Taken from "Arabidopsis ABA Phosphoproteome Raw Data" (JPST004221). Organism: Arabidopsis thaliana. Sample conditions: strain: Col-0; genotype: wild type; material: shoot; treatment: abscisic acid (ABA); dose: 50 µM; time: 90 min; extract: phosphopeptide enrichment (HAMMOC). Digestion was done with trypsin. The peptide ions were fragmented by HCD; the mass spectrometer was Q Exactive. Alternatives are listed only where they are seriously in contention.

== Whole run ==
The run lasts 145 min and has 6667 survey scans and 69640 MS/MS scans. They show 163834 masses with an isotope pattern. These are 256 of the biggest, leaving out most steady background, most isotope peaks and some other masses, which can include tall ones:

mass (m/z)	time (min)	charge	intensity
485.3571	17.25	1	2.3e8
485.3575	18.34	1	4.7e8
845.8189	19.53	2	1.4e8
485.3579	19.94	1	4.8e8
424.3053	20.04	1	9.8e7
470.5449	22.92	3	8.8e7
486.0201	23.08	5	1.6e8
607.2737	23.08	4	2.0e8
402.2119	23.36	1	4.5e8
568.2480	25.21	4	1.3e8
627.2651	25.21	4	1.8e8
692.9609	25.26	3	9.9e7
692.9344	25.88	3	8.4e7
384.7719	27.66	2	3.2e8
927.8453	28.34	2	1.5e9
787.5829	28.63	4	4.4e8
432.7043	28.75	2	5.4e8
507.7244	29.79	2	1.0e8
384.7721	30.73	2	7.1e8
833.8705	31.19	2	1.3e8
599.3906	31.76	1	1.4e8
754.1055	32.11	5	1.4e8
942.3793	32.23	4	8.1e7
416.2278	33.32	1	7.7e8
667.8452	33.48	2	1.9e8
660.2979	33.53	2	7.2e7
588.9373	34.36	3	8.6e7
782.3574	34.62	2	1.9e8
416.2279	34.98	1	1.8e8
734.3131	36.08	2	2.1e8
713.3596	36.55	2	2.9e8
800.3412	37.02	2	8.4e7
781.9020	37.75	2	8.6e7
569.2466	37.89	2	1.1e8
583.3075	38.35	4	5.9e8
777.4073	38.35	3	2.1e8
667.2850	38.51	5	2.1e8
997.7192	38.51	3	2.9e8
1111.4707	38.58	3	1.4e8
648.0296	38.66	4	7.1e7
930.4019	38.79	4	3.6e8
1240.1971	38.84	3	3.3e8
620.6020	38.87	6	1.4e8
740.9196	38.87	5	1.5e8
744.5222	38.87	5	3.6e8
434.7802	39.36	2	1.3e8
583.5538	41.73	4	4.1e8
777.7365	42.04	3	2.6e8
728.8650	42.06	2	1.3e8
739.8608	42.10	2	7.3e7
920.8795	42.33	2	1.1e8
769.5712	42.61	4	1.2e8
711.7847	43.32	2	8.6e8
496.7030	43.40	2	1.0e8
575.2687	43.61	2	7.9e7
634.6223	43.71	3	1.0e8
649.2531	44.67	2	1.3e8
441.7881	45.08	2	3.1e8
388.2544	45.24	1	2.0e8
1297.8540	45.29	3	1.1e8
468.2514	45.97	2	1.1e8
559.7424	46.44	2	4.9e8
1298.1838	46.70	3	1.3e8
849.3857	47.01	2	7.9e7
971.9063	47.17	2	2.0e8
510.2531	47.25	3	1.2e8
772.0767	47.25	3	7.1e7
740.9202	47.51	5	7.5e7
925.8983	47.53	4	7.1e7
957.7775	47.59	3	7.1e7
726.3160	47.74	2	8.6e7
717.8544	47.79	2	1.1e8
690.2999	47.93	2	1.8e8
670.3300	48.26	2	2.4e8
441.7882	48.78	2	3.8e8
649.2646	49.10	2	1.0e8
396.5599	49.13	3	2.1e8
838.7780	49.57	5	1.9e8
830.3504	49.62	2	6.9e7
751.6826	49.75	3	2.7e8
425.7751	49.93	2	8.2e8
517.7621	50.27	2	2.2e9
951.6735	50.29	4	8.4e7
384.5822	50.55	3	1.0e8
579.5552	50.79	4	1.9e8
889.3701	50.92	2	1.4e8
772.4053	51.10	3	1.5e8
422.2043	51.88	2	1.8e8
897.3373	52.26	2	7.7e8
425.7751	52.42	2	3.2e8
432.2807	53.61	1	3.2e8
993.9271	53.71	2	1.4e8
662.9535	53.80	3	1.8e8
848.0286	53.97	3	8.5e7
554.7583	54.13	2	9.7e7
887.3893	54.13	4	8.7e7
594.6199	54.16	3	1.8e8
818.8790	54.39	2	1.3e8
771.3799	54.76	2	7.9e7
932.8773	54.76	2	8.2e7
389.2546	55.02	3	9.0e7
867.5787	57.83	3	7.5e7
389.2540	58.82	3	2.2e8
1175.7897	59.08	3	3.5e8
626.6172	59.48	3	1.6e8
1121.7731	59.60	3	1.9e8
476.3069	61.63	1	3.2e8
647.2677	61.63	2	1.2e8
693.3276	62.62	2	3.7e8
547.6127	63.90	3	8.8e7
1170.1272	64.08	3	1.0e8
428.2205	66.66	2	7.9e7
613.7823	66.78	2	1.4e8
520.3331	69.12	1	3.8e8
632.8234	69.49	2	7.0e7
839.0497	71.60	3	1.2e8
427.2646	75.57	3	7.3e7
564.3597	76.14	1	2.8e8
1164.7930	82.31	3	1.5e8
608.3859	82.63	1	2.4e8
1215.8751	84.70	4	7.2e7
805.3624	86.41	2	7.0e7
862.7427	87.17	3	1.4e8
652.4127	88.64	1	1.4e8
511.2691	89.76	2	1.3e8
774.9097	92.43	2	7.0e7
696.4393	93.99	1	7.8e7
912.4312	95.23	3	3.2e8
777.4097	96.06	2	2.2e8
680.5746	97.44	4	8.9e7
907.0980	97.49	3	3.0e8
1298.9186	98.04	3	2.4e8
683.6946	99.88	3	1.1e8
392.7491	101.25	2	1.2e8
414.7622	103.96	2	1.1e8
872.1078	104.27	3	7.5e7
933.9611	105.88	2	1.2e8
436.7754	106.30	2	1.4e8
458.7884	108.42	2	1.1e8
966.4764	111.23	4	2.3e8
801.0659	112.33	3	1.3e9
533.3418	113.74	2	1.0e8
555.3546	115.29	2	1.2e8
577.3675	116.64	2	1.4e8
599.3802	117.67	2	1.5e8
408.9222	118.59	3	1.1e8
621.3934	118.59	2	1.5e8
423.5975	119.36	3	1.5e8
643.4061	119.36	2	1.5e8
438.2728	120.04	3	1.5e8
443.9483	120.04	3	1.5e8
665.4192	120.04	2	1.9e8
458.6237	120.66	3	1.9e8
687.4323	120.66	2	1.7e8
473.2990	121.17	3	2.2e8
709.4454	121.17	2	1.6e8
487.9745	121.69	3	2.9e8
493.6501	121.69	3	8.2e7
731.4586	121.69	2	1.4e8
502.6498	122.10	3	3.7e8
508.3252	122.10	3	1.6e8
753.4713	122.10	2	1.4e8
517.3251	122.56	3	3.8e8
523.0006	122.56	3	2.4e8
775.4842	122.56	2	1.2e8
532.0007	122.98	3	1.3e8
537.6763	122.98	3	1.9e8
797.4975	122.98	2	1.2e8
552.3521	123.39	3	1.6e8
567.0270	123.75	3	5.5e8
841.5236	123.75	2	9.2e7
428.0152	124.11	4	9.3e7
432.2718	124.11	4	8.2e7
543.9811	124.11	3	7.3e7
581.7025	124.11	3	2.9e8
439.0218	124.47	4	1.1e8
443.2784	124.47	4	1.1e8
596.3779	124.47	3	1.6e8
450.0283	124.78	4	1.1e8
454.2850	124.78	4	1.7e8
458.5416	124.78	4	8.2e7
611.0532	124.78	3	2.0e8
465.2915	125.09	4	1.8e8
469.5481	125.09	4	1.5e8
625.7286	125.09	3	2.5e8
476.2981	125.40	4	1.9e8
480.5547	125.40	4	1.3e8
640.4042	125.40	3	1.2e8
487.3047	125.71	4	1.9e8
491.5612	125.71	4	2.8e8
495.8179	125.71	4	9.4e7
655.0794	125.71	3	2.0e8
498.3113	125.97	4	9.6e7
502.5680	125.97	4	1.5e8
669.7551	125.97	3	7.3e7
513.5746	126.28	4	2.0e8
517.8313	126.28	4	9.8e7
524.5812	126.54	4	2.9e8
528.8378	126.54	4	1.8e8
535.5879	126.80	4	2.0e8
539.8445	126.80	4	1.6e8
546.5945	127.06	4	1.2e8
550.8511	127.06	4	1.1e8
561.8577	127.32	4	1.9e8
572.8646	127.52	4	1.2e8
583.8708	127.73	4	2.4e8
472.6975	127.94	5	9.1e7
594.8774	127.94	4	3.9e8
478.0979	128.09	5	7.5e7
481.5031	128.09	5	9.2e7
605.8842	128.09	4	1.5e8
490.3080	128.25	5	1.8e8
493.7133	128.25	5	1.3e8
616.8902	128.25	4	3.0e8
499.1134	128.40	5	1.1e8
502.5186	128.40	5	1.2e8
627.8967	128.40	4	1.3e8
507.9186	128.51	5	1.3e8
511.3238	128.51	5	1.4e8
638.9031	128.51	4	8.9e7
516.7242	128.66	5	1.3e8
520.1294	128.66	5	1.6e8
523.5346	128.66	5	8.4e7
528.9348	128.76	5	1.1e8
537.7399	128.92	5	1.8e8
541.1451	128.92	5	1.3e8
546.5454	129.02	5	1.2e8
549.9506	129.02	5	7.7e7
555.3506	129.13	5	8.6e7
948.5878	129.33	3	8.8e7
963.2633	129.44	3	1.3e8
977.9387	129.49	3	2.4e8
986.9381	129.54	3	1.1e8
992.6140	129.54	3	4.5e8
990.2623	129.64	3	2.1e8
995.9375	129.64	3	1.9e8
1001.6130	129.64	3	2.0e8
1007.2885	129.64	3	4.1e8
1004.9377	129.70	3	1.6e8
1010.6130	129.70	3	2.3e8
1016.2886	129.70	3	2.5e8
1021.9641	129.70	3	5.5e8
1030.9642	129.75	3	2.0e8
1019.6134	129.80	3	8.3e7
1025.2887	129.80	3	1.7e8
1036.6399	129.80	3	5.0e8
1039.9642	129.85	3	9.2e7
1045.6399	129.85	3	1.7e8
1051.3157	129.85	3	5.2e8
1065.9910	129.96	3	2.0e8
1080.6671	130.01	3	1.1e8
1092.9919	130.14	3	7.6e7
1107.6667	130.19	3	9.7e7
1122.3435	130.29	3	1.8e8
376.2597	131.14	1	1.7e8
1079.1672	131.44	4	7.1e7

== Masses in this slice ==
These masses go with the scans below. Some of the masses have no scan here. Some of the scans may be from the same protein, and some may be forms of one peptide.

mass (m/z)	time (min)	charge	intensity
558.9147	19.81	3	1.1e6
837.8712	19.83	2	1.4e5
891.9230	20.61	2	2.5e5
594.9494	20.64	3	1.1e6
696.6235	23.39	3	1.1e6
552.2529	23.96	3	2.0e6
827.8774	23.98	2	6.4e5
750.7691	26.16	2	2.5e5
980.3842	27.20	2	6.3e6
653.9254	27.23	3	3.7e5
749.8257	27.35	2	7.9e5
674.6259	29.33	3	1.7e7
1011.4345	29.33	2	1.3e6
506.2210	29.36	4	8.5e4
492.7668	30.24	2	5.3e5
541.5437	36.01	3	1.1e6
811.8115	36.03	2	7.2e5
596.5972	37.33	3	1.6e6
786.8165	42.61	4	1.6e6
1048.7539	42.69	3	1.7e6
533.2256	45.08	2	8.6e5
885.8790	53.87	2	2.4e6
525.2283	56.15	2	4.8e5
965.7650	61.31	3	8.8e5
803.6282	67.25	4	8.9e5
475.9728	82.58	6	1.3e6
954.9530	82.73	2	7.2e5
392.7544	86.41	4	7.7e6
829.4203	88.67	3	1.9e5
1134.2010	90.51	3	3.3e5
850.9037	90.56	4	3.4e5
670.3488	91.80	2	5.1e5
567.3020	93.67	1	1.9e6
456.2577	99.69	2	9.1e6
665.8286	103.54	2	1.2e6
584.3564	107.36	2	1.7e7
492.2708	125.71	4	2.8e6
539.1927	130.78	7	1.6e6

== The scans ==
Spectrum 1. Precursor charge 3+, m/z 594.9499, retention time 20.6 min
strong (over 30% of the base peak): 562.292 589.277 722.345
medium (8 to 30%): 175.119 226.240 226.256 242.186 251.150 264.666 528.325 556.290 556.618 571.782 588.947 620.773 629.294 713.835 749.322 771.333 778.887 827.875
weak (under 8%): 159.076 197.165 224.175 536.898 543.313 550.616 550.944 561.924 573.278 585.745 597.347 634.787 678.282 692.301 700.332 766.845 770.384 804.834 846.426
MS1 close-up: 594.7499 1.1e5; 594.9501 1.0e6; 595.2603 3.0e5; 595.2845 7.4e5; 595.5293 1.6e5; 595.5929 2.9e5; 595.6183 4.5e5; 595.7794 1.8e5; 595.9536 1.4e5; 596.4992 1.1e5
Marked peaks:
175.119,y1+
528.325,y4+
264.666,y4++
620.773,y10++
678.282,y11++
771.333,y13++
827.875,y14++
242.186,b2+
543.313,b5+
846.426,b8+
597.347,y5-H3PO4+
571.782,y10-H3PO4++
629.294,y11-H3PO4++
722.345,y13-H3PO4++
778.887,y14-H3PO4++
224.175,b2-H2O+
562.292,parent-H3PO4+++
588.947,parent-H2O+++
589.277,parent-NH3+++
Match: KLSVDSSENQS[+79.9663]PQKR (0.98)
From: Transcription initiation factor TFIID subunit 6 (TAF6, Q9MAU3)

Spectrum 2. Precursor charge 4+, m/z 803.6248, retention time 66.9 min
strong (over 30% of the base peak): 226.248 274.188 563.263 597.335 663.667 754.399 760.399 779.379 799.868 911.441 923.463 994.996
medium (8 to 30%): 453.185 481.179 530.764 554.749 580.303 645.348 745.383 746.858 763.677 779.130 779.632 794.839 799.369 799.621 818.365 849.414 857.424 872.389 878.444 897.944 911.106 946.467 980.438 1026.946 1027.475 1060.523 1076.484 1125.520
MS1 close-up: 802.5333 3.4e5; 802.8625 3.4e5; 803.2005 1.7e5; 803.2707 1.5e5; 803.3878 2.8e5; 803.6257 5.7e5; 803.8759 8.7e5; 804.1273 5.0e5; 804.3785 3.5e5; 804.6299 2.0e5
Marked peaks:
274.188,y2+
597.335,y5+
760.399,y6+
923.463,y7+
1060.523,y8+
530.764,y8++
580.303,y9++
849.414,y15++
897.944,y16++
946.467,y17++
994.996,y18++
663.667,y18+++
911.106,y24+++
481.179,b4+
1026.946,b19++
1076.484,b20++
763.677,b21+++
872.389,b23+++
1125.520,b10-H3PO4+
563.263,b10-H3PO4++
453.185,a4+
779.130,parent-H3PO4++++
799.369,parent-NH3++++
779.379,parent-H3PO4++++ iso1
779.632,parent-H3PO4++++ iso2
799.621,parent-NH3++++ iso1
799.868,parent-NH3++++ iso2
911.441,y24+++ iso1
Match: NDNHPQRPPS[+79.9663]PPPPPSAGEVHYYPPEVR (0.90)
From: Protein QUIRKY (QKY, B8XCH5)

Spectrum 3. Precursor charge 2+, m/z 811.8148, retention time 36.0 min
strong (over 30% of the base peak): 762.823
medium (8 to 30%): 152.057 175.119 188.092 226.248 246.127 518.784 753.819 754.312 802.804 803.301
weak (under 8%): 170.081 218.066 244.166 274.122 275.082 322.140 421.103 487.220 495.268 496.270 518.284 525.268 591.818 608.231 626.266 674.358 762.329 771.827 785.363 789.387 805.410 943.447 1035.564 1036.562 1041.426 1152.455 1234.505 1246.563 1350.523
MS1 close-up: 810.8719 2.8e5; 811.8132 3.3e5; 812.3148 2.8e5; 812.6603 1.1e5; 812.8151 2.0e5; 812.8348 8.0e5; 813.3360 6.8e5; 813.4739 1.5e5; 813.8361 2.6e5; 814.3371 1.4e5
Marked peaks:
175.119,y1+
674.358,y5+
789.387,y6+
274.122,b2+
487.220,y8-H3PO4++
626.266,y10-H3PO4++
1350.523,b11-H3PO4+
246.127,a2+
762.823,parent-H3PO4++
802.804,parent-H2O++
803.301,parent-NH3++
Match: C[+57.0215]IYDS[+79.9663]DDEVRDR (0.90)
From: Coatomer subunit gamma (At4g34450, Q0WW26)

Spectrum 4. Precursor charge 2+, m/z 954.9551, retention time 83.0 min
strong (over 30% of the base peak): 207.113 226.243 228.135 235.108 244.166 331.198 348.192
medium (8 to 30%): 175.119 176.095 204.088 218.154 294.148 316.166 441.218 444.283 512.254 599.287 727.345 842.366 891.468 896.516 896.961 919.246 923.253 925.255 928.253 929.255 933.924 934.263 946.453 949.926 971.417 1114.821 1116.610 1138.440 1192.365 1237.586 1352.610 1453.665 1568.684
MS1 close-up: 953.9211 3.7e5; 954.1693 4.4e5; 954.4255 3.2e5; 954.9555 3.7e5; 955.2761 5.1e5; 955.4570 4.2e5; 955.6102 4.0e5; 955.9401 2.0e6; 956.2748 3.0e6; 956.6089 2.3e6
Marked peaks:
244.166,y2+
331.198,y3+
444.283,y4+
896.516,y8+
1237.586,y11+
1352.610,y12+
1453.665,y13+
1568.684,y14+
228.135,b2+
Match: LNIDTDSSS[+79.9663]PQNIISPK (0.75); LNIDTDSS[+79.9663]SPQNIISPK (0.15); LNIDTDS[+79.9663]SSPQNIISPK (0.10)
Too few site-determining ions to place the modification firmly.
From: hypothetical protein (AT9943_LOCUS13494, A0A7G2EWY9)

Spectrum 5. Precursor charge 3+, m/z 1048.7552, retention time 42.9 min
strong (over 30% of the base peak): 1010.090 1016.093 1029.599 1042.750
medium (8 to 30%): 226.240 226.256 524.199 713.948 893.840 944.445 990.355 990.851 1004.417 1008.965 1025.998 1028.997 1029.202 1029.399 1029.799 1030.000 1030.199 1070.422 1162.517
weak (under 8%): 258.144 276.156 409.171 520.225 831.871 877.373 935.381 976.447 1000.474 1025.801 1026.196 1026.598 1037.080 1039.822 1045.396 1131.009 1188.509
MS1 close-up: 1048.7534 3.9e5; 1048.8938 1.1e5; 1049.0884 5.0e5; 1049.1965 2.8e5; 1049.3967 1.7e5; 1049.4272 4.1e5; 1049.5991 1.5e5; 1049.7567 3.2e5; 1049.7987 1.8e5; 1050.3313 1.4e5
Marked peaks:
276.156,y2+
520.225,y4+
877.373,y7+
976.447,y8+
1162.517,y10+
831.871,y14++
944.445,y16++
1008.965,y17++
1131.009,y19++
1188.509,y20++
258.144,y2-H2O+
1016.093,parent-H3PO4+++
1042.750,parent-H2O+++
Match: EIS[+79.9663]DDEDEDEPKKENEGEVEEVDEEK (0.90)
From: Heat shock protein 90-1 (HSP90-1, P27323)

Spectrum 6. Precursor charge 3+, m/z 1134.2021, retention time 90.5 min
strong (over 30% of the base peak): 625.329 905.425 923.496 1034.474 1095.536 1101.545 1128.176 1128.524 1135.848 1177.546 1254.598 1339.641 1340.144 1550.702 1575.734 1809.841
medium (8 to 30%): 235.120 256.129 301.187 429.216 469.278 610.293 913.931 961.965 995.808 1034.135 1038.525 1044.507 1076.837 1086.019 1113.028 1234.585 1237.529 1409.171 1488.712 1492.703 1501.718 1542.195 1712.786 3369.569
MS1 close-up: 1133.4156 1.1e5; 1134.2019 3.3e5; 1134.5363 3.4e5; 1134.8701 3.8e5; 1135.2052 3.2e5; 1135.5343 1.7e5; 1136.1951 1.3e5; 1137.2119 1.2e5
Marked peaks:
610.293,y5+
923.496,y8+
1038.525,y9+
1254.598,y11+
1488.712,y13+
1575.734,y14+
1712.786,y15+
1809.841,y16+
905.425,y16++
961.965,y17++
1113.028,y21++
1177.546,y22++
1339.641,y25++
1550.702,y29++
1034.135,y29+++
1076.837,y30+++
301.187,b3+
469.278,b5+
1501.718,y29-H3PO4++
1542.195,y29-NH3++
625.329,b7-H3PO4+
1101.545,parent-H3PO4+++
1128.524,parent-NH3+++
235.120,internal PH
256.129,internal PAS
1340.144,y25++ iso1
Match: TAKPASS[+79.9663]PNIEAGSSLPHSSFSEDSLLSYGQR (0.75); TAKPAS[+79.9663]SPNIEAGSSLPHSSFSEDSLLSYGQR (0.15)
Too few site-determining ions to place the modification firmly.
From: Mediator of RNA polymerase II transcription subunit 13 (MED13, F4I096)

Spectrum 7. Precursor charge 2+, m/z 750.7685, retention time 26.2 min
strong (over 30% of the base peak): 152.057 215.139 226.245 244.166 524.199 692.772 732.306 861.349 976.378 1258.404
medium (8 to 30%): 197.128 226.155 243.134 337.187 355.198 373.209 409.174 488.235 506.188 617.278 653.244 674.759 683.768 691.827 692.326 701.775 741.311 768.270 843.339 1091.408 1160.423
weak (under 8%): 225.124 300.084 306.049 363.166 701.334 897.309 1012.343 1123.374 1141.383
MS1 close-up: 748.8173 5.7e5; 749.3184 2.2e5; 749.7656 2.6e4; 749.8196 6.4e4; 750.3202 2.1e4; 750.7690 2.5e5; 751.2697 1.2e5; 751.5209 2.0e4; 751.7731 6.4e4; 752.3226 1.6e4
Marked peaks:
244.166,y2+
373.209,y3+
488.235,y4+
617.278,y5+
732.306,y6+
861.349,y7+
976.378,y8+
1091.408,y9+
1258.404,y10+
243.134,b2+
226.155,y2-H2O+
355.198,y3-H2O+
843.339,y7-H2O+
1160.423,y10-H3PO4+
225.124,b2-H2O+
215.139,a2+
701.775,parent-H3PO4++
Match: EIS[+79.9663]DDEDEDEPK (0.99)
From: Heat shock protein 90-1 (HSP90-1, P27323)

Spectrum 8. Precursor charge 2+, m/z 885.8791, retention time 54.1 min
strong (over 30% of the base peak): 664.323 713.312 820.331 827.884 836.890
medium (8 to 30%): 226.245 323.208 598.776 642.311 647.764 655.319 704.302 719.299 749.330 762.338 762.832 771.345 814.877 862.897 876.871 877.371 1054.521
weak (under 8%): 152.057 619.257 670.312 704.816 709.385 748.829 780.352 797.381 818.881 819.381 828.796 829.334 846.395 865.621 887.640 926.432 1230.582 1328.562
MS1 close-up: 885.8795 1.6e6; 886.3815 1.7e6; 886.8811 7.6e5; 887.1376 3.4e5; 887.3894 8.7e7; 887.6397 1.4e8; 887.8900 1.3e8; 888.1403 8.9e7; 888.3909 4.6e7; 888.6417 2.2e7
Marked peaks:
1328.562,y11+
713.312,y12++
748.829,y13++
797.381,b7+
926.432,b8+
1054.521,b9+
719.299,b12++
820.331,b14++
619.257,y6-H3PO4+
1230.582,y11-H3PO4+
664.323,y12-H3PO4++
704.302,y12-H2O++
780.352,b7-NH3+
670.312,b12-H3PO4++
771.345,b14-H3PO4++
836.890,parent-H3PO4++
876.871,parent-H2O++
877.371,parent-NH3++
323.208,internal PPK
709.385,internal PPKEEK
749.330,y13++ iso1
Match: [-17.0265]-QYAPPKEEKTS[+79.9663]DSDL (0.60); [-17.0265]-QYAPPKEEKT[+79.9663]SDSDL (0.35)
Too few site-determining ions to place the modification firmly.
From: hypothetical protein (AT9943_LOCUS23059, A0A7G2FMT4)

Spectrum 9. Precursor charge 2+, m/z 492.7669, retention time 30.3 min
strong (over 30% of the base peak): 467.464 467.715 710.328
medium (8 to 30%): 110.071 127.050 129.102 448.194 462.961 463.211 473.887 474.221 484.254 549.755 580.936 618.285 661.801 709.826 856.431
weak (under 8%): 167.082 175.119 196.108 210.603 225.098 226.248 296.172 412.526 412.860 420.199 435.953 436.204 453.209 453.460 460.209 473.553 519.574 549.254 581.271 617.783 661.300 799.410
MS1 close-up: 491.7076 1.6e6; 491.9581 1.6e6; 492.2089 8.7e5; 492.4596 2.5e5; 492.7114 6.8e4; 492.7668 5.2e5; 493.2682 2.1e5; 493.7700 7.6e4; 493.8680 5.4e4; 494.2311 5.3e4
Marked peaks:
175.119,y1+
799.410,y6+
856.431,y7+
420.199,y7-NH3++
484.254,parent-NH3++
Match: KGNSYFLR (0.90)
From: ATP synthase gamma chain 1, chloroplastic (ATPC1, Q01908)

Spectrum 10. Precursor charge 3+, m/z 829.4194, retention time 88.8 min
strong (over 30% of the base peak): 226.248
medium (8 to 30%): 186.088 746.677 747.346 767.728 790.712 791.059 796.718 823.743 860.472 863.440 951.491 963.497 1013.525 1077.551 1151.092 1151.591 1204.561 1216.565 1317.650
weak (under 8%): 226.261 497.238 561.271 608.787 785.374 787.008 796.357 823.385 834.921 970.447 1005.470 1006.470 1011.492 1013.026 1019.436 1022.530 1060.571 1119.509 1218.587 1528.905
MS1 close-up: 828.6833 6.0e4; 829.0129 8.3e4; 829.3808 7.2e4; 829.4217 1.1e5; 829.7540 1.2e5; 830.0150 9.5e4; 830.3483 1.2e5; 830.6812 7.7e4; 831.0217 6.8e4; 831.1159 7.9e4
Marked peaks:
951.491,y8+
1022.530,y9+
1317.650,y12+
834.921,y15++
863.440,y16++
963.497,y18++
1013.026,y19++
1077.551,y20++
1151.092,y21++
767.728,y21+++
186.088,b2+
561.271,b5+
1151.591,b11-H2O+
823.743,parent-NH3+++
1013.525,y19++ iso1
Match: GQFEVSLGHTIASHAADNLVYTR (0.90)
From: hypothetical protein (AT9943_LOCUS13494, A0A7G2EWY9)

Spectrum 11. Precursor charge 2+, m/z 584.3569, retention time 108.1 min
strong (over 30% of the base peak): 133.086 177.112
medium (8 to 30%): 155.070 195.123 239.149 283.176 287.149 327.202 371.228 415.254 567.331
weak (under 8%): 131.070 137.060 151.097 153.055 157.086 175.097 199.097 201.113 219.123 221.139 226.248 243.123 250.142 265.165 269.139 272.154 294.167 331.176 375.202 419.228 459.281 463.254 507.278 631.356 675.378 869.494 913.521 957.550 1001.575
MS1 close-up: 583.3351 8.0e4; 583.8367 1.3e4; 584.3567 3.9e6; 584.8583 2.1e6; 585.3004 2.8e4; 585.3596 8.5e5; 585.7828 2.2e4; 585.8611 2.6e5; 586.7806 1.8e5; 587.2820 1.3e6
Marked peaks: no ion series assigned
Match: not identified

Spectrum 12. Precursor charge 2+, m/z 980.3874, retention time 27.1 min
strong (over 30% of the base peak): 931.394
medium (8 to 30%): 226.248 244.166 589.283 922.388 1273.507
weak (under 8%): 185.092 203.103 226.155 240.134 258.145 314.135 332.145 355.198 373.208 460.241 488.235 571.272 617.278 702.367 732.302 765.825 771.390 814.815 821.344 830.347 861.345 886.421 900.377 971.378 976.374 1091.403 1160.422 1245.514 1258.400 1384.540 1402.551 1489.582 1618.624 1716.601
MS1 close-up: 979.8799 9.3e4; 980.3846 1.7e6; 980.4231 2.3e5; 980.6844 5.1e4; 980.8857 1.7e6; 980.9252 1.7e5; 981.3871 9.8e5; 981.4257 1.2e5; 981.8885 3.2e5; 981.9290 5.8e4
Against scan 7, this peptide measures about 459.24 Da heavier. The peaks in common include that scan's y3+, y4+, y5+, y6+, y7+, y8+, y9+ and y10+. Moved by the same mass: scan 7's b2+ to 702.367 (b6+ here).
Marked peaks:
244.166,y2+
373.208,y3+
488.235,y4+
617.278,y5+
732.302,y6+
861.345,y7+
976.374,y8+
1091.403,y9+
1258.400,y10+
814.815,y13++
203.103,b2+
332.145,b3+
460.241,b4+
589.283,b5+
702.367,b6+
1716.601,b14+
226.155,y2-H2O+
355.198,y3-H2O+
1160.422,y10-H3PO4+
1273.507,y11-H3PO4+
1402.551,y12-H3PO4+
765.825,y13-H3PO4++
830.347,y14-H3PO4++
185.092,b2-H2O+
314.135,b3-H2O+
571.272,b5-H2O+
771.390,b7-H3PO4+
886.421,b8-H3PO4+
1245.514,b11-H3PO4+
1489.582,b13-H3PO4+
1618.624,b14-H3PO4+
931.394,parent-H3PO4++
971.378,parent-H2O++
240.134,internal EK-H2O
258.145,internal EK
Match: TTEKEIS[+79.9663]DDEDEDEPK (0.99)
From: Heat shock protein 90-1 (HSP90-1, P27323)

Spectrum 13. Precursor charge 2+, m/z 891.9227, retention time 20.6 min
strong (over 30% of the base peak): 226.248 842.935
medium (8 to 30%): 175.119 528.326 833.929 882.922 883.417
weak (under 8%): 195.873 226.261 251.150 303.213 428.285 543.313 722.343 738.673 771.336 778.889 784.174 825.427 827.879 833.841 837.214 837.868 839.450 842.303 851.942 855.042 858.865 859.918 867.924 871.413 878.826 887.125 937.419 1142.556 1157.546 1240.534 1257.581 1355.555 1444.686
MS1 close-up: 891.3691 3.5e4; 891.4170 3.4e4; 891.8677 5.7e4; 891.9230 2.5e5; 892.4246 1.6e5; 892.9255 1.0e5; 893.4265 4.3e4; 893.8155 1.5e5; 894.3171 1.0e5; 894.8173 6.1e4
Same neutral mass as scan 1, in a different charge state and at about the same time. Shared peaks include scan 1's b5+, y1+, y4+, y13++ and y14++.
Marked peaks:
175.119,y1+
303.213,y2+
528.326,y4+
937.419,y7+
1240.534,y10+
1355.555,y11+
771.336,y13++
827.879,y14++
428.285,b4+
543.313,b5+
839.450,y7-H3PO4+
1142.556,y10-H3PO4+
1257.581,y11-H3PO4+
722.343,y13-H3PO4++
778.889,y14-H3PO4++
1157.546,b11-H3PO4+
842.935,parent-H3PO4++
882.922,parent-H2O++
883.417,parent-NH3++
Match: KLSVDSSENQS[+79.9663]PQKR (0.99)
From: Transcription initiation factor TFIID subunit 6 (TAF6, Q9MAU3)

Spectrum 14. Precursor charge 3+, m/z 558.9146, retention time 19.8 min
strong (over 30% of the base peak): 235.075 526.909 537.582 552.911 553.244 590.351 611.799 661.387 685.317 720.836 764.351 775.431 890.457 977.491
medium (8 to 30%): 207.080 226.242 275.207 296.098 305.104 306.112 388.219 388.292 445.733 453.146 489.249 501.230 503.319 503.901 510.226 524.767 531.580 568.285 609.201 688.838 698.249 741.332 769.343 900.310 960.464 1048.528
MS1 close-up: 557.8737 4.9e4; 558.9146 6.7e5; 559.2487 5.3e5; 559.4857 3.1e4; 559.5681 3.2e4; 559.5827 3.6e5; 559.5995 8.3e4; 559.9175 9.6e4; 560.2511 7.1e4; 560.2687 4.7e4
Marked peaks:
275.207,y2+
388.292,y3+
503.319,y4+
590.351,y5+
661.387,y6+
775.431,y7+
388.219,y7++
890.457,y8+
445.733,y8++
977.491,y9+
489.249,y9++
1048.528,y10+
524.767,y10++
568.285,y11++
611.799,y12++
685.317,y13++
720.836,y14++
764.351,y15++
235.075,b2+
306.112,b3+
453.146,b4+
698.249,b7+
900.310,b9+
960.464,y9-NH3+
688.838,y14-CH4SO++
609.201,b6-H2O+
207.080,a2+
537.582,parent-CH4SO+++
552.911,parent-H2O+++
553.244,parent-NH3+++
Match: M[+15.9949]SAM[+15.9949]SSASDNASDLKK (0.99)
From: ATP synthase gamma chain 1, chloroplastic (ATPC1, Q01908)

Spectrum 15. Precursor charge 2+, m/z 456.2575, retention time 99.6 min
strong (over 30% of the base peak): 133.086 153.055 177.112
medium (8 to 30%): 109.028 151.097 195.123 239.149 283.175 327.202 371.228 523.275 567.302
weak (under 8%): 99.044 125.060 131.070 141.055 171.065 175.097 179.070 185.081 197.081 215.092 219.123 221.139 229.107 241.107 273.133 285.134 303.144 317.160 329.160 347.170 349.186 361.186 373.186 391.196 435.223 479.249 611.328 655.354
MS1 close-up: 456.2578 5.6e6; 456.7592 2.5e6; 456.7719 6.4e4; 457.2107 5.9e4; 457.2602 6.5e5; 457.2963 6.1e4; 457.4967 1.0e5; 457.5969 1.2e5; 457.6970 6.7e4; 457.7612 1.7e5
Marked peaks: no ion series assigned
Match: no peptide assigned

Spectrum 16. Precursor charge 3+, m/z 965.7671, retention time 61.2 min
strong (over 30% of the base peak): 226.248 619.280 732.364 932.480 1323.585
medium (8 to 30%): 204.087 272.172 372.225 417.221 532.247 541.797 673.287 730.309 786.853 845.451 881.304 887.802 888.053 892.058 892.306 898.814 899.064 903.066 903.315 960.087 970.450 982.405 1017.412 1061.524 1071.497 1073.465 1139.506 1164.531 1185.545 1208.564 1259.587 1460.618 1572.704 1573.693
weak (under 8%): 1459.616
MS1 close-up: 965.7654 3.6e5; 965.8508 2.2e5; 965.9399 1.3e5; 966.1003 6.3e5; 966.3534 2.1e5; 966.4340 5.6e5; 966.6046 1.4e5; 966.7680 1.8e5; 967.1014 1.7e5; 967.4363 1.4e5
Marked peaks:
417.221,y3+
532.247,y4+
619.280,y5+
732.364,y6+
845.451,y7+
932.480,y8+
1061.524,y9+
1208.564,y10+
1323.585,y11+
970.450,b9+
1071.497,b10+
1185.545,b11+
673.287,b12++
1459.616,b13+
730.309,b13++
1572.704,b14+
786.853,b14++
982.405,b17++
1259.587,y11-CH4SO+
1017.412,b18-NH3++
1073.465,b19-H2O++
960.087,parent-NH3+++
1460.618,b13+ iso1
1573.693,b14+ iso1
Match: VAM[+31.9898]THPMAVTNC[+57.0215]NIDM[+15.9949]ESLISDQNR (0.45); VAMTHPM[+31.9898]AVTNC[+57.0215]NIDM[+15.9949]ESLISDQNR (0.40)
Too few site-determining ions to place the modification firmly.
From: Coatomer subunit gamma (At4g34450, Q0WW26)

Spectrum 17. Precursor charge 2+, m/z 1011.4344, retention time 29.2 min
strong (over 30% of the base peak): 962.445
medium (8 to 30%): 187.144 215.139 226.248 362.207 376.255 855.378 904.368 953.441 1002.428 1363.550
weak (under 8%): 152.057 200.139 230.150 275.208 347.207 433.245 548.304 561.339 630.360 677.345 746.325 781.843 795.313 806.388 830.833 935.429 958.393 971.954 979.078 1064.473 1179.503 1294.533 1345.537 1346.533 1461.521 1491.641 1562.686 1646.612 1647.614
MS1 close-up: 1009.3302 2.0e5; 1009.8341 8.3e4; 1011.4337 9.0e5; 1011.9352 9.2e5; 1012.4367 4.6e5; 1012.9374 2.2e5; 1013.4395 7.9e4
Marked peaks:
275.208,y2+
376.255,y3+
548.304,y5+
677.345,y6+
806.388,y7+
935.429,y8+
1064.473,y9+
1179.503,y10+
1294.533,y11+
1461.521,y12+
795.313,y13++
830.833,y14++
904.368,y15++
215.139,b2+
362.207,b3+
433.245,b4+
561.339,b5+
958.393,b8+
1646.612,b14+
1363.550,y12-H3PO4+
1491.641,y13-H3PO4+
746.325,y13-H3PO4++
1562.686,y14-H3PO4+
781.843,y14-H3PO4++
855.378,y15-H3PO4++
630.360,b6-H3PO4+
187.144,a2+
962.445,parent-H3PO4++
1002.428,parent-H2O++
200.139,internal AK
230.150,internal TK
347.207,internal FAK
1647.614,b14+ iso1
Match: TIFAKS[+79.9663]DDEEEEGDTKK (0.99)
From: Uncharacterized protein (AXX17_At2g15630, A0A178W283)

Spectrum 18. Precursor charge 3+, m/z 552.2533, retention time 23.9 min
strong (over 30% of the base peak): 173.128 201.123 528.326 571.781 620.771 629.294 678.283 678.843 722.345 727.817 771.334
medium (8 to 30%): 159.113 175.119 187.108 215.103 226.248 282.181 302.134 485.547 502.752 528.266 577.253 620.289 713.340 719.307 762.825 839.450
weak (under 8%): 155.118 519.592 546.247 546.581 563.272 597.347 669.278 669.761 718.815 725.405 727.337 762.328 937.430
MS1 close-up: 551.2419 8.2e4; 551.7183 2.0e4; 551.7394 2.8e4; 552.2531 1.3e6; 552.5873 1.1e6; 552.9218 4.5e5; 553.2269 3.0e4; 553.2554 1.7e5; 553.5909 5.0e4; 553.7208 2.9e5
Relative to scan 1, the neutral mass is about 128.09 Da lighter. The peaks in common include scan 1's y1+, y4+, y10++, y11++ and y13++.
Marked peaks:
175.119,y1+
528.326,y4+
937.430,y7+
577.253,y9++
620.771,y10++
678.283,y11++
727.817,y12++
485.547,y12+++
771.334,y13++
201.123,b2+
597.347,y5-H3PO4+
725.405,y6-H3PO4+
839.450,y7-H3PO4+
528.266,y9-H3PO4++
571.781,y10-H3PO4++
629.294,y11-H3PO4++
669.278,y11-H2O++
718.815,y12-H2O++
719.307,y12-NH3++
722.345,y13-H3PO4++
762.328,y13-H2O++
762.825,y13-NH3++
282.181,b3-H2O+
173.128,a2+
519.592,parent-H3PO4+++
546.247,parent-H2O+++
546.581,parent-NH3+++
159.113,internal SV-CO
187.108,internal SV
215.103,internal VD
302.134,internal SVD
Match: LSVDSSENQS[+79.9663]PQKR (0.99)
From: Transcription initiation factor TFIID subunit 6 (TAF6, Q9MAU3)

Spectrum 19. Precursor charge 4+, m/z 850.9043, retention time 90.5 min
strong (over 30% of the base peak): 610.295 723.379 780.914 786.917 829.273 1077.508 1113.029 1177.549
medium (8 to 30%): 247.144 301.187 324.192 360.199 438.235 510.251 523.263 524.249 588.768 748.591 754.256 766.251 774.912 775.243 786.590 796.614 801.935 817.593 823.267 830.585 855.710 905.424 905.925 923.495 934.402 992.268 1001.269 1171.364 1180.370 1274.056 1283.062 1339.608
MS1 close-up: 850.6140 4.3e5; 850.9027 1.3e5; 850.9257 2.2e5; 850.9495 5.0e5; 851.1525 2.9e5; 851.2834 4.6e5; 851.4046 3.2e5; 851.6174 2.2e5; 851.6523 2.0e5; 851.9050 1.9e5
Marked peaks:
360.199,y3+
523.263,y4+
610.295,y5+
723.379,y6+
923.495,y8+
905.424,y16++
1077.508,y20++
1113.029,y21++
1177.549,y22++
301.187,b3+
934.402,b9+
524.249,b10++
588.768,b11++
1283.062,b25++
855.710,b25+++
1339.608,b26++
1274.056,b25-H2O++
905.925,y16++ iso1
Match: TAKPASS[+79.9663]PNIEAGSSLPHSSFSEDSLLSYGQR (0.70); TAKPAS[+79.9663]SPNIEAGSSLPHSSFSEDSLLSYGQR (0.20)
Too few site-determining ions to place the modification firmly.
From: Mediator of RNA polymerase II transcription subunit 13 (MED13, F4I096)

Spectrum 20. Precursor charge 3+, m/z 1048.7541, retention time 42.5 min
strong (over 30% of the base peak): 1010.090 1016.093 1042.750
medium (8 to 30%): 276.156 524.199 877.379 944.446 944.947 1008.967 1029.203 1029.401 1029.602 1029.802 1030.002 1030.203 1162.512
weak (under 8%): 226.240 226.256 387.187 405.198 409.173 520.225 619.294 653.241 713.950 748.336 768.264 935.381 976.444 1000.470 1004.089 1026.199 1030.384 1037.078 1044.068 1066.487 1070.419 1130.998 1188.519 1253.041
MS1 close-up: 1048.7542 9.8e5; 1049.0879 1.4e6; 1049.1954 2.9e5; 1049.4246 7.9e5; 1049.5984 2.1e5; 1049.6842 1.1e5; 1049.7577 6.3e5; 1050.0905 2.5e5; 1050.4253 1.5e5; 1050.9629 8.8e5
The same precursor as scan 5 and at about the same time. The peaks in common include that scan's y4+, y7+, y8+, y10+, y16++, y17++, y19++ and y20++.
Marked peaks:
276.156,y2+
405.198,y3+
520.225,y4+
619.294,y5+
748.336,y6+
877.379,y7+
976.444,y8+
1162.512,y10+
944.446,y16++
1008.967,y17++
1066.487,y18++
1130.998,y19++
1188.519,y20++
1253.041,y21++
387.187,y3-H2O+
1016.093,parent-H3PO4+++
1042.750,parent-H2O+++
944.947,y16++ iso1
Match: EIS[+79.9663]DDEDEDEPKKENEGEVEEVDEEK (0.99)
From: Heat shock protein 90-1 (HSP90-1, P27323)

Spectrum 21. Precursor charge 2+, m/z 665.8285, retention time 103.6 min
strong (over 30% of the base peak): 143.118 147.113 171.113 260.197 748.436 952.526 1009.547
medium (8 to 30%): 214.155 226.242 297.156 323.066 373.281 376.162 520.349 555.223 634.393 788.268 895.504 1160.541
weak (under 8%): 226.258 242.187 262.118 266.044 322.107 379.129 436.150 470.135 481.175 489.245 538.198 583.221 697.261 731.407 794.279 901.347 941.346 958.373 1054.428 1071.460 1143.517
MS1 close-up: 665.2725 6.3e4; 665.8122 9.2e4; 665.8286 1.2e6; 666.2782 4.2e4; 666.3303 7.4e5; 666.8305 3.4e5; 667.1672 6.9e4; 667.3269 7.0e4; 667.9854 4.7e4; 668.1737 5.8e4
Marked peaks:
147.113,y1+
260.197,y2+
373.281,y3+
520.349,y4+
634.393,y5+
748.436,y6+
895.504,y7+
952.526,y8+
1009.547,y9+
1160.541,y10+
171.113,b2+
322.107,b3+
379.129,b4+
436.150,b5+
583.221,b6+
697.261,b7+
958.373,b9+
1071.460,b10+
242.187,y2-H2O+
731.407,y6-NH3+
1143.517,y10-NH3+
794.279,b8-NH3+
941.346,b9-NH3+
1054.428,b10-NH3+
143.118,a2+
555.223,a6+
262.118,internal FN
266.044,internal C[+47.9847]GG
376.162,internal FNN
489.245,internal NNFI
Match: GLC[+47.9847]GGFNNFIIK (0.90)
From: ATP synthase gamma chain 1, chloroplastic (ATPC1, Q01908)

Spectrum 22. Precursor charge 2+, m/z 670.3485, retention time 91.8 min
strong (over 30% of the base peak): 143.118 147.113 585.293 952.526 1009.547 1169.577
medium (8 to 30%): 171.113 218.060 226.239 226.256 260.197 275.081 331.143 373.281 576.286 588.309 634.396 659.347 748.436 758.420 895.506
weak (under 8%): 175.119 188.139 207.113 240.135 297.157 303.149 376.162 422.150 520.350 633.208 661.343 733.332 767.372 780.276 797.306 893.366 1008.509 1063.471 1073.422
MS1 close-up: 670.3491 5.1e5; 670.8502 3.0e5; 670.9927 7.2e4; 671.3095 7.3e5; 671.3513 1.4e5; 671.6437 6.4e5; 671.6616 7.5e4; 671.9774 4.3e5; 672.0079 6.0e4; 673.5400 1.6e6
Against scan 21, this peptide measures about 9.04 Da heavier. The peaks in common include scan 21's y2+, y3+, y4+, y5+, y6+, y7+, y8+ and y9+. Moved by the same mass: that scan's b3+ to 331.143, y10+ to 1169.577.
Marked peaks:
147.113,y1+
260.197,y2+
373.281,y3+
520.350,y4+
634.396,y5+
748.436,y6+
895.506,y7+
952.526,y8+
1009.547,y9+
1169.577,y10+
585.293,y10++
171.113,b2+
331.143,b3+
1063.471,b10-NH3+
143.118,a2+
303.149,a3+
661.343,parent-H2O++
218.060,internal C[+57.0215]G
275.081,internal C[+57.0215]GG
376.162,internal FNN
422.150,internal C[+57.0215]GGF
Match: GLC[+57.0215]GGFNNFIIK (0.99)
From: ATP synthase gamma chain 1, chloroplastic (ATPC1, Q01908)

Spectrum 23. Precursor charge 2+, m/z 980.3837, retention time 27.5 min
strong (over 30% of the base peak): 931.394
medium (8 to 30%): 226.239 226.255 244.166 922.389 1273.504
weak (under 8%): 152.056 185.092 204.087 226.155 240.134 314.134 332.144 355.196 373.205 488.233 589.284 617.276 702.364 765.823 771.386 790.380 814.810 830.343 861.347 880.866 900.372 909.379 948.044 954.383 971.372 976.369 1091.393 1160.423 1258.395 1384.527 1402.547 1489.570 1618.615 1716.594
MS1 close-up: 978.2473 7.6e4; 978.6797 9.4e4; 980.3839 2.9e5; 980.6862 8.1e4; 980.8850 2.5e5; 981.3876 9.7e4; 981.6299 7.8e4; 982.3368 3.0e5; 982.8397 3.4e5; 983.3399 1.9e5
Same precursor as scan 12 and at about the same time. The peaks in common include that scan's y3+, y4+, y5+, y7+, y8+, y9+, y10+ and y13++.
Marked peaks:
244.166,y2+
373.205,y3+
488.233,y4+
617.276,y5+
861.347,y7+
976.369,y8+
1091.393,y9+
1258.395,y10+
814.810,y13++
332.144,b3+
589.284,b5+
702.364,b6+
1716.594,b14+
226.155,y2-H2O+
355.196,y3-H2O+
1160.423,y10-H3PO4+
1273.504,y11-H3PO4+
1402.547,y12-H3PO4+
765.823,y13-H3PO4++
830.343,y14-H3PO4++
880.866,y15-H3PO4++
185.092,b2-H2O+
314.134,b3-H2O+
771.386,b7-H3PO4+
1489.570,b13-H3PO4+
1618.615,b14-H3PO4+
931.394,parent-H3PO4++
971.372,parent-H2O++
Match: TTEKEIS[+79.9663]DDEDEDEPK (0.99)
From: Heat shock protein 90-1 (HSP90-1, P27323)

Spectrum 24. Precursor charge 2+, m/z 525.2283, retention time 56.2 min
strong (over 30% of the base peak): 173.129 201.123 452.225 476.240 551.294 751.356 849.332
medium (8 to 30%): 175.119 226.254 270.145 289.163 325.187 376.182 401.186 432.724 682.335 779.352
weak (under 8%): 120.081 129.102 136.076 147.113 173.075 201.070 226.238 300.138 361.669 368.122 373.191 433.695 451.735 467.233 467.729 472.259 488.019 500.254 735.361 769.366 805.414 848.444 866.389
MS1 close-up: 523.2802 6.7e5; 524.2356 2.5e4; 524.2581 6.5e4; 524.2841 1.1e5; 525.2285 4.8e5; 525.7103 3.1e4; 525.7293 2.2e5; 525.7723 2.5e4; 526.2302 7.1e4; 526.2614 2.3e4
Marked peaks:
175.119,y1+
289.163,y2+
452.225,y3+
551.294,y4+
682.335,y5+
849.332,y6+
201.123,b2+
368.122,b3+
751.356,y6-H3PO4+
376.182,y6-H3PO4++
432.724,y7-H3PO4++
270.145,b3-H3PO4+
401.186,b4-H3PO4+
500.254,b5-H3PO4+
173.129,a2+
476.240,parent-H3PO4++
136.076,Imm-Y
Match: SLS[+79.9663]MVYNR (0.99)
From: ATP synthase gamma chain 1, chloroplastic (ATPC1, Q01908)

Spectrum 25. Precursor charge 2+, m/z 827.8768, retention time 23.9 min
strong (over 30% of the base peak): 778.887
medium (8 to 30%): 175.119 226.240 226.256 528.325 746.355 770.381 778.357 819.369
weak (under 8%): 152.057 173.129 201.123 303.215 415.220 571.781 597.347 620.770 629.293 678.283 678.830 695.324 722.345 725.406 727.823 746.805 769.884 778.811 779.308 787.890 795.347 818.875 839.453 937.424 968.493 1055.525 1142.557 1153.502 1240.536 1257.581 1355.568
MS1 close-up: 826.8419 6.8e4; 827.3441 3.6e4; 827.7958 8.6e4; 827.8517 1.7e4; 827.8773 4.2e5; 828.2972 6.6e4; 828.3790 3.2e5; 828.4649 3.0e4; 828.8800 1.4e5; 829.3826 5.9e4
Same neutral mass as scan 18, in a different charge state and at about the same time. Recurring here: scan 18's b2+, y1+, y4+, y7+, y10++, y11++ and y12++.
Marked peaks:
175.119,y1+
303.215,y2+
528.325,y4+
695.324,y5+
937.424,y7+
1153.502,y9+
1240.536,y10+
620.770,y10++
1355.568,y11+
678.283,y11++
727.823,y12++
201.123,b2+
415.220,b4+
597.347,y5-H3PO4+
725.406,y6-H3PO4+
839.453,y7-H3PO4+
968.493,y8-H3PO4+
1055.525,y9-H3PO4+
1142.557,y10-H3PO4+
571.781,y10-H3PO4++
1257.581,y11-H3PO4+
629.293,y11-H3PO4++
678.830,y12-H3PO4++
722.345,y13-H3PO4++
173.129,a2+
778.887,parent-H3PO4++
818.875,parent-H2O++
819.369,parent-NH3++
Match: LSVDSSENQS[+79.9663]PQKR (0.99)
From: Transcription initiation factor TFIID subunit 6 (TAF6, Q9MAU3)

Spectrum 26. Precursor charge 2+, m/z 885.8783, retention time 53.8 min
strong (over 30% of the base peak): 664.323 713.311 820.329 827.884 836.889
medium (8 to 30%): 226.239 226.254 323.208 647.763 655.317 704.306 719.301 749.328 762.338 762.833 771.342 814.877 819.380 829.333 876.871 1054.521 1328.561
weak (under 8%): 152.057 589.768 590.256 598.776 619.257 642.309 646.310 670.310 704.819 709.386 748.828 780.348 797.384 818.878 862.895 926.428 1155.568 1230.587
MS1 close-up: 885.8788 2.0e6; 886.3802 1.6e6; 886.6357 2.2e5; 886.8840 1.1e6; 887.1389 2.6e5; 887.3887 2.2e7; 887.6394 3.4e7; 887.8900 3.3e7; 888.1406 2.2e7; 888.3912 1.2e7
Marked peaks:
1328.561,y11+
713.311,y12++
748.828,y13++
797.384,b7+
926.428,b8+
1054.521,b9+
1155.568,b10+
719.301,b12++
820.329,b14++
619.257,y6-H3PO4+
1230.587,y11-H3PO4+
664.323,y12-H3PO4++
704.306,y12-H2O++
670.310,b12-H3PO4++
771.342,b14-H3PO4++
836.889,parent-H3PO4++
876.871,parent-H2O++
323.208,internal PPK
709.386,internal PPKEEK
749.328,y13++ iso1
Match: [-17.0265]-QYAPPKEEKTS[+79.9663]DSDL (0.90)
From: hypothetical protein (AT9943_LOCUS23059, A0A7G2FMT4)

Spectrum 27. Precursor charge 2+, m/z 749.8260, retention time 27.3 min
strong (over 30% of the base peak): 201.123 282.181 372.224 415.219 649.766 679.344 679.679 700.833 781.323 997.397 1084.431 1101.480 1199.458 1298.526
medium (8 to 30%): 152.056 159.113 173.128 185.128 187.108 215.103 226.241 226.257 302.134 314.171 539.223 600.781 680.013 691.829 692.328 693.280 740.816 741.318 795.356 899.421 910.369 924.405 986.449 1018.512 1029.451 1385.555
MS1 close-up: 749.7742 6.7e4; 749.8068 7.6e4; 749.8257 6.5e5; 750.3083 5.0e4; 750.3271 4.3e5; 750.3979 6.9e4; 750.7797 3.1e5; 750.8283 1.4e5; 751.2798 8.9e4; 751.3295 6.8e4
Relative to scan 18, this peptide measures about 156.10 Da lighter. The peaks in common include scan 18's b2+. Moved by the same mass, divided by the ion's charge: scan 18's y4+ to 372.224 (y3+ here), y7+ to 781.323 (y6+ here), y12++ to 649.766 (y11++ here), y13++ to 693.280 (y12++ here).
Marked peaks:
372.224,y3+
539.223,y4+
781.323,y6+
910.369,y7+
997.397,y8+
1084.431,y9+
1199.458,y10+
1298.526,y11+
649.766,y11++
1385.555,y12+
693.280,y12++
201.123,b2+
415.219,b4+
899.421,y8-H3PO4+
986.449,y9-H3PO4+
1101.480,y10-H3PO4+
600.781,y11-H3PO4++
282.181,b3-H2O+
1029.451,b10-H3PO4+
173.128,a2+
700.833,parent-H3PO4++
740.816,parent-H2O++
741.318,parent-NH3++
159.113,internal SV-CO
187.108,internal SV
215.103,internal VD
302.134,internal SVD
Match: LSVDSSENQS[+79.9663]PQK (0.99)
From: Transcription initiation factor TFIID subunit 6 (TAF6, Q9MAU3)

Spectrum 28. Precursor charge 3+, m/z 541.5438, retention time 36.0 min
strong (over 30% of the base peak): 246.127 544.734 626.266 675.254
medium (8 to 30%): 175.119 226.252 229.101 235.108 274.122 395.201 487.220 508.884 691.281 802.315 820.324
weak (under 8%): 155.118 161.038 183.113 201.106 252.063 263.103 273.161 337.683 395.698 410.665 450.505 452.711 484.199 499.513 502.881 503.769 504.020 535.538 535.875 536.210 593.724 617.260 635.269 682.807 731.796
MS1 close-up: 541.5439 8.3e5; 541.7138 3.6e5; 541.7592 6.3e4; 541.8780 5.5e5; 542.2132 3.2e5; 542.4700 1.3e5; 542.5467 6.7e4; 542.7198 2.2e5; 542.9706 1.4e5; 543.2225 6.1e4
Marked peaks:
175.119,y1+
273.161,y4++
337.683,y5++
452.711,y7++
536.210,y8++
593.724,y9++
675.254,y10++
450.505,y10+++
731.796,y11++
274.122,b2+
487.220,y8-H3PO4++
544.734,y9-H3PO4++
626.266,y10-H3PO4++
682.807,y11-H3PO4++
246.127,a2+
508.884,parent-H3PO4+++
535.538,parent-H2O+++
535.875,parent-H2O+++ iso1
Match: C[+57.0215]IYDS[+79.9663]DDEVRDR (0.99)
From: Coatomer subunit gamma (At4g34450, Q0WW26)

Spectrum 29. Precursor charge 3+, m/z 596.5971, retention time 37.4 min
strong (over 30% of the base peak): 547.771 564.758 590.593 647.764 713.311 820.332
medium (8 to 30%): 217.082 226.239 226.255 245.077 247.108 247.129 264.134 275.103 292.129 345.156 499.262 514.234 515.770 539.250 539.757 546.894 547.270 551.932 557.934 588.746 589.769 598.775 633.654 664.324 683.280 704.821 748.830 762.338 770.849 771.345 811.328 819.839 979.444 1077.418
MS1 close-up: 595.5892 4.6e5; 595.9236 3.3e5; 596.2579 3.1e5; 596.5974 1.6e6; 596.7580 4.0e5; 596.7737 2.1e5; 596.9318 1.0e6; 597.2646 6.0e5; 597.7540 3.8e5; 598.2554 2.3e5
Marked peaks:
247.129,y2+
713.311,y12++
748.830,y13++
292.129,b2+
664.324,y12-H3PO4++
275.103,b2-NH3+
345.156,b3-H2O+
539.250,b5-H2O+
762.338,b13-H2O++
819.839,b14-H2O++
820.332,b14-NH3++
264.134,a2+
590.593,parent-H2O+++
Match: QYAPPKEEKTS[+79.9663]DSDL (0.25); QYAPPKEEKTSDS[+79.9663]DL (0.20); QYAPPKEEKT[+79.9663]SDSDL (0.10)
Too few site-determining ions to place the modification firmly.
From: hypothetical protein (AT9943_LOCUS23059, A0A7G2FMT4), if the peptide is right

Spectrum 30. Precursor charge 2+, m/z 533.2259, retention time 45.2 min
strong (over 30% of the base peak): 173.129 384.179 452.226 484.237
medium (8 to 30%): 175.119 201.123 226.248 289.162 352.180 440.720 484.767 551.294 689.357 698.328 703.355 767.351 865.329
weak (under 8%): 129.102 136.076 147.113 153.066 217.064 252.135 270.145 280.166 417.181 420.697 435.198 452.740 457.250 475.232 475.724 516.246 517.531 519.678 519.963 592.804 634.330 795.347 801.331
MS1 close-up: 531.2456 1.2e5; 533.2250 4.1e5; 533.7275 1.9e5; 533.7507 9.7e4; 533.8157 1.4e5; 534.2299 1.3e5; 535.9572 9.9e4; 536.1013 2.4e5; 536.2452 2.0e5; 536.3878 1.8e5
Against scan 24, the neutral mass is about 16.00 Da heavier. Shared peaks include that scan's b2+, y1+, y2+, y3+ and y4+. Shifted by that mass: that scan's y5+ to 698.328, y6+ to 865.329.
Marked peaks:
175.119,y1+
289.162,y2+
452.226,y3+
551.294,y4+
698.328,y5+
865.329,y6+
201.123,b2+
435.198,y3-NH3+
634.330,y5-CH4SO+
767.351,y6-H3PO4+
801.331,y6-CH4SO+
384.179,y6-H3PO4++
440.720,y7-H3PO4++
270.145,b3-H3PO4+
417.181,b4-H3PO4+
516.246,b5-H3PO4+
173.129,a2+
484.237,parent-H3PO4++
136.076,Imm-Y
Match: SLS[+79.9663]M[+15.9949]VYNR (0.99)
From: ATP synthase gamma chain 1, chloroplastic (ATPC1, Q01908)

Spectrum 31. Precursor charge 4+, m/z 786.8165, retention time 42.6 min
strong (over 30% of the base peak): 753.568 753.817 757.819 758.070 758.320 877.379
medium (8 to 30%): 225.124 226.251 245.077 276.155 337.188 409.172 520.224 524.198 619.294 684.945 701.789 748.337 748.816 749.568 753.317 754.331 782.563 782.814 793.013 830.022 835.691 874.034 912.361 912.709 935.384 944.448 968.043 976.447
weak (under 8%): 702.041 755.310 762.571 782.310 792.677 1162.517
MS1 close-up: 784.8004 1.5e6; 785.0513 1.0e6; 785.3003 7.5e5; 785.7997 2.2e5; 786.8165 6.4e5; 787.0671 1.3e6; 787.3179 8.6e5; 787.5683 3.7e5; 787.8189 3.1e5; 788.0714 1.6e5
Same neutral mass as scan 20, at another charge and at about the same time. Shared peaks include scan 20's y2+, y4+, y5+, y6+, y7+, y8+, y10+ and y16++.
Marked peaks:
276.155,y2+
520.224,y4+
619.294,y5+
748.337,y6+
877.379,y7+
976.447,y8+
1162.517,y10+
944.448,y16++
754.331,y19+++
792.677,y20+++
835.691,y21+++
874.034,y22+++
968.043,y24+++
225.124,b2-H2O+
782.310,parent-H2O++++
782.563,parent-NH3++++
782.814,parent-NH3++++ iso1
793.013,y20+++ iso1
Match: EIS[+79.9663]DDEDEDEPKKENEGEVEEVDEEK (0.99)
From: Heat shock protein 90-1 (HSP90-1, P27323)

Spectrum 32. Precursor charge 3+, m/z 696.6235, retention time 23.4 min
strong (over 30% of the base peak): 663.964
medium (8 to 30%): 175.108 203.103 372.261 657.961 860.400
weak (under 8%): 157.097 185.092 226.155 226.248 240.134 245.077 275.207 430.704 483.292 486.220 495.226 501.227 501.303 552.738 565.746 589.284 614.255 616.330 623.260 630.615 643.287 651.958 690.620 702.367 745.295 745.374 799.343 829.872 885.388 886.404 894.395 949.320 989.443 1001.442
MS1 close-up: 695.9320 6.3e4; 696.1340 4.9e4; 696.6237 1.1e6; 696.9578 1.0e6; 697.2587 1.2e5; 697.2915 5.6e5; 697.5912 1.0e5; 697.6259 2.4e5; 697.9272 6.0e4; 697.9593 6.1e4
Against scan 12, this peptide measures about 128.09 Da heavier. The peaks in common include that scan's b2+, b5+ and b6+. Moved by the same mass: that scan's y2+ to 372.261 (y3+ here), y3+ to 501.303 (y4+ here), y4+ to 616.330 (y5+ here), y5+ to 745.374 (y6+ here), y6+ to 860.400 (y7+ here).
Marked peaks:
275.207,y2+
372.261,y3+
501.303,y4+
616.330,y5+
745.374,y6+
860.400,y7+
430.704,y7++
989.443,y8+
495.226,y8++
552.738,y9++
203.103,b2+
589.284,b5+
702.367,b6+
483.292,y4-H2O+
486.220,y8-H2O++
829.872,y14-H3PO4++
894.395,y15-H3PO4++
185.092,b2-H2O+
1001.442,b9-H3PO4+
501.227,b9-H3PO4++
565.746,b10-H3PO4++
623.260,b11-H3PO4++
745.295,b13-H3PO4++
175.108,a2+
663.964,parent-H3PO4+++
690.620,parent-H2O+++
226.155,internal PK
245.077,internal DE
Match: TTEKEIS[+79.9663]DDEDEDEPKK (0.99)
From: Heat shock protein 90-1 (HSP90-1, P27323)

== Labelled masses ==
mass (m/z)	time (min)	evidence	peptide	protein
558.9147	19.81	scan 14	M[+15.9949]SAM[+15.9949]SSASDNASDLKK	ATPC1
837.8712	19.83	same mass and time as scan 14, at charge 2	M[+15.9949]SAM[+15.9949]SSASDNASDLKK	ATPC1
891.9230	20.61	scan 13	KLSVDSSENQS[+79.9663]PQKR	TAF6
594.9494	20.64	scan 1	KLSVDSSENQS[+79.9663]PQKR	TAF6
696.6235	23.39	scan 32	TTEKEIS[+79.9663]DDEDEDEPKK	HSP90-1
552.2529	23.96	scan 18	LSVDSSENQS[+79.9663]PQKR	TAF6
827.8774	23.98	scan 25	LSVDSSENQS[+79.9663]PQKR	TAF6
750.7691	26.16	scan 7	EIS[+79.9663]DDEDEDEPK	HSP90-1
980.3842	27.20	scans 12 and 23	TTEKEIS[+79.9663]DDEDEDEPK	HSP90-1
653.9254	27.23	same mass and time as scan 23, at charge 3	TTEKEIS[+79.9663]DDEDEDEPK	HSP90-1
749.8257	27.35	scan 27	LSVDSSENQS[+79.9663]PQK	TAF6
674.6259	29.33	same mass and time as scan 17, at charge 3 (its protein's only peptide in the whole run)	TIFAKS[+79.9663]DDEEEEGDTKK	Uncharacterized protein (A0A178W283) (rests on one peptide)
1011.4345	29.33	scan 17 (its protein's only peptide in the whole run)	TIFAKS[+79.9663]DDEEEEGDTKK	Uncharacterized protein (A0A178W283) (rests on one peptide)
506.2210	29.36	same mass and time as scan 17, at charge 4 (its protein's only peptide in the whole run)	TIFAKS[+79.9663]DDEEEEGDTKK	Uncharacterized protein (A0A178W283) (rests on one peptide)
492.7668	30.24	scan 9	KGNSYFLR	ATPC1
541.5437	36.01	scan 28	C[+57.0215]IYDS[+79.9663]DDEVRDR	At4g34450
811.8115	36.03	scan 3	C[+57.0215]IYDS[+79.9663]DDEVRDR	At4g34450
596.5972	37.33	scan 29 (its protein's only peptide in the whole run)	QYAPPKEEKTS[+79.9663]DSDL (only a guess)	hypothetical protein (A0A7G2FMT4), if the peptide is right (rests on one peptide)
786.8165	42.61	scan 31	EIS[+79.9663]DDEDEDEPKKENEGEVEEVDEEK	HSP90-1
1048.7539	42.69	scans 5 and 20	EIS[+79.9663]DDEDEDEPKKENEGEVEEVDEEK	HSP90-1
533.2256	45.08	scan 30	SLS[+79.9663]M[+15.9949]VYNR	ATPC1
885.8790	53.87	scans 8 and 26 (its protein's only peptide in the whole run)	[-17.0265]-QYAPPKEEKTS[+79.9663]DSDL	hypothetical protein (A0A7G2FMT4) (rests on one peptide)
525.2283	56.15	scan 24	SLS[+79.9663]MVYNR	ATPC1
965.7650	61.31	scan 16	VAM[+31.9898]THPMAVTNC[+57.0215]NIDM[+15.9949]ESLISDQNR (site uncertain)	At4g34450
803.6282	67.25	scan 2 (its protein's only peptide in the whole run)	NDNHPQRPPS[+79.9663]PPPPPSAGEVHYYPPEVR	QKY (rests on one peptide)
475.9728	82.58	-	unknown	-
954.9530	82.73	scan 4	LNIDTDSSS[+79.9663]PQNIISPK (site uncertain)	hypothetical protein (A0A7G2EWY9)
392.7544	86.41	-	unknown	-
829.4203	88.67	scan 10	GQFEVSLGHTIASHAADNLVYTR	hypothetical protein (A0A7G2EWY9)
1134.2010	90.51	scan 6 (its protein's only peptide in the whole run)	TAKPASS[+79.9663]PNIEAGSSLPHSSFSEDSLLSYGQR (site uncertain)	MED13 (rests on one peptide)
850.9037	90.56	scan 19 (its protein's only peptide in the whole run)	TAKPASS[+79.9663]PNIEAGSSLPHSSFSEDSLLSYGQR (site uncertain)	MED13 (rests on one peptide)
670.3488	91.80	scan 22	GLC[+57.0215]GGFNNFIIK	ATPC1
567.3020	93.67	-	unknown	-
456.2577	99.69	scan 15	unknown	-
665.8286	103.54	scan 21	GLC[+47.9847]GGFNNFIIK	ATPC1
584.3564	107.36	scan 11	probably an ethoxylated polymer, in a series 44.026 Da apart in neutral mass	-
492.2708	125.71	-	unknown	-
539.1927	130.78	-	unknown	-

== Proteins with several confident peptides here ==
- Scans 1, 13, 18, 25 and 27: 3 peptides of Transcription initiation factor TFIID subunit 6 (TAF6, Q9MAU3). These scans cover residues 424-438 of its 549 residues.
- Scans 3, 16 and 28: 2 peptides of Coatomer subunit gamma (At4g34450, Q0WW26). These scans cover residues 319-343 and 521-532 of its 886 residues.
- Scans 4 and 10: 2 peptides of hypothetical protein (AT9943_LOCUS13494, A0A7G2EWY9). These scans cover residues 426-442 and 631-653 of its 880 residues.
- Scans 5, 7, 12, 20, 23, 31 and 32: 4 peptides of Heat shock protein 90-1 (HSP90-1, P27323). These scans cover residues 213-242 of its 700 residues.
- Scans 9, 14, 21, 22, 24 and 30: 4 peptides of ATP synthase gamma chain 1, chloroplastic (ATPC1, Q01908). These scans cover residues 137-148, 172-179 and 329-352 of its 373 residues.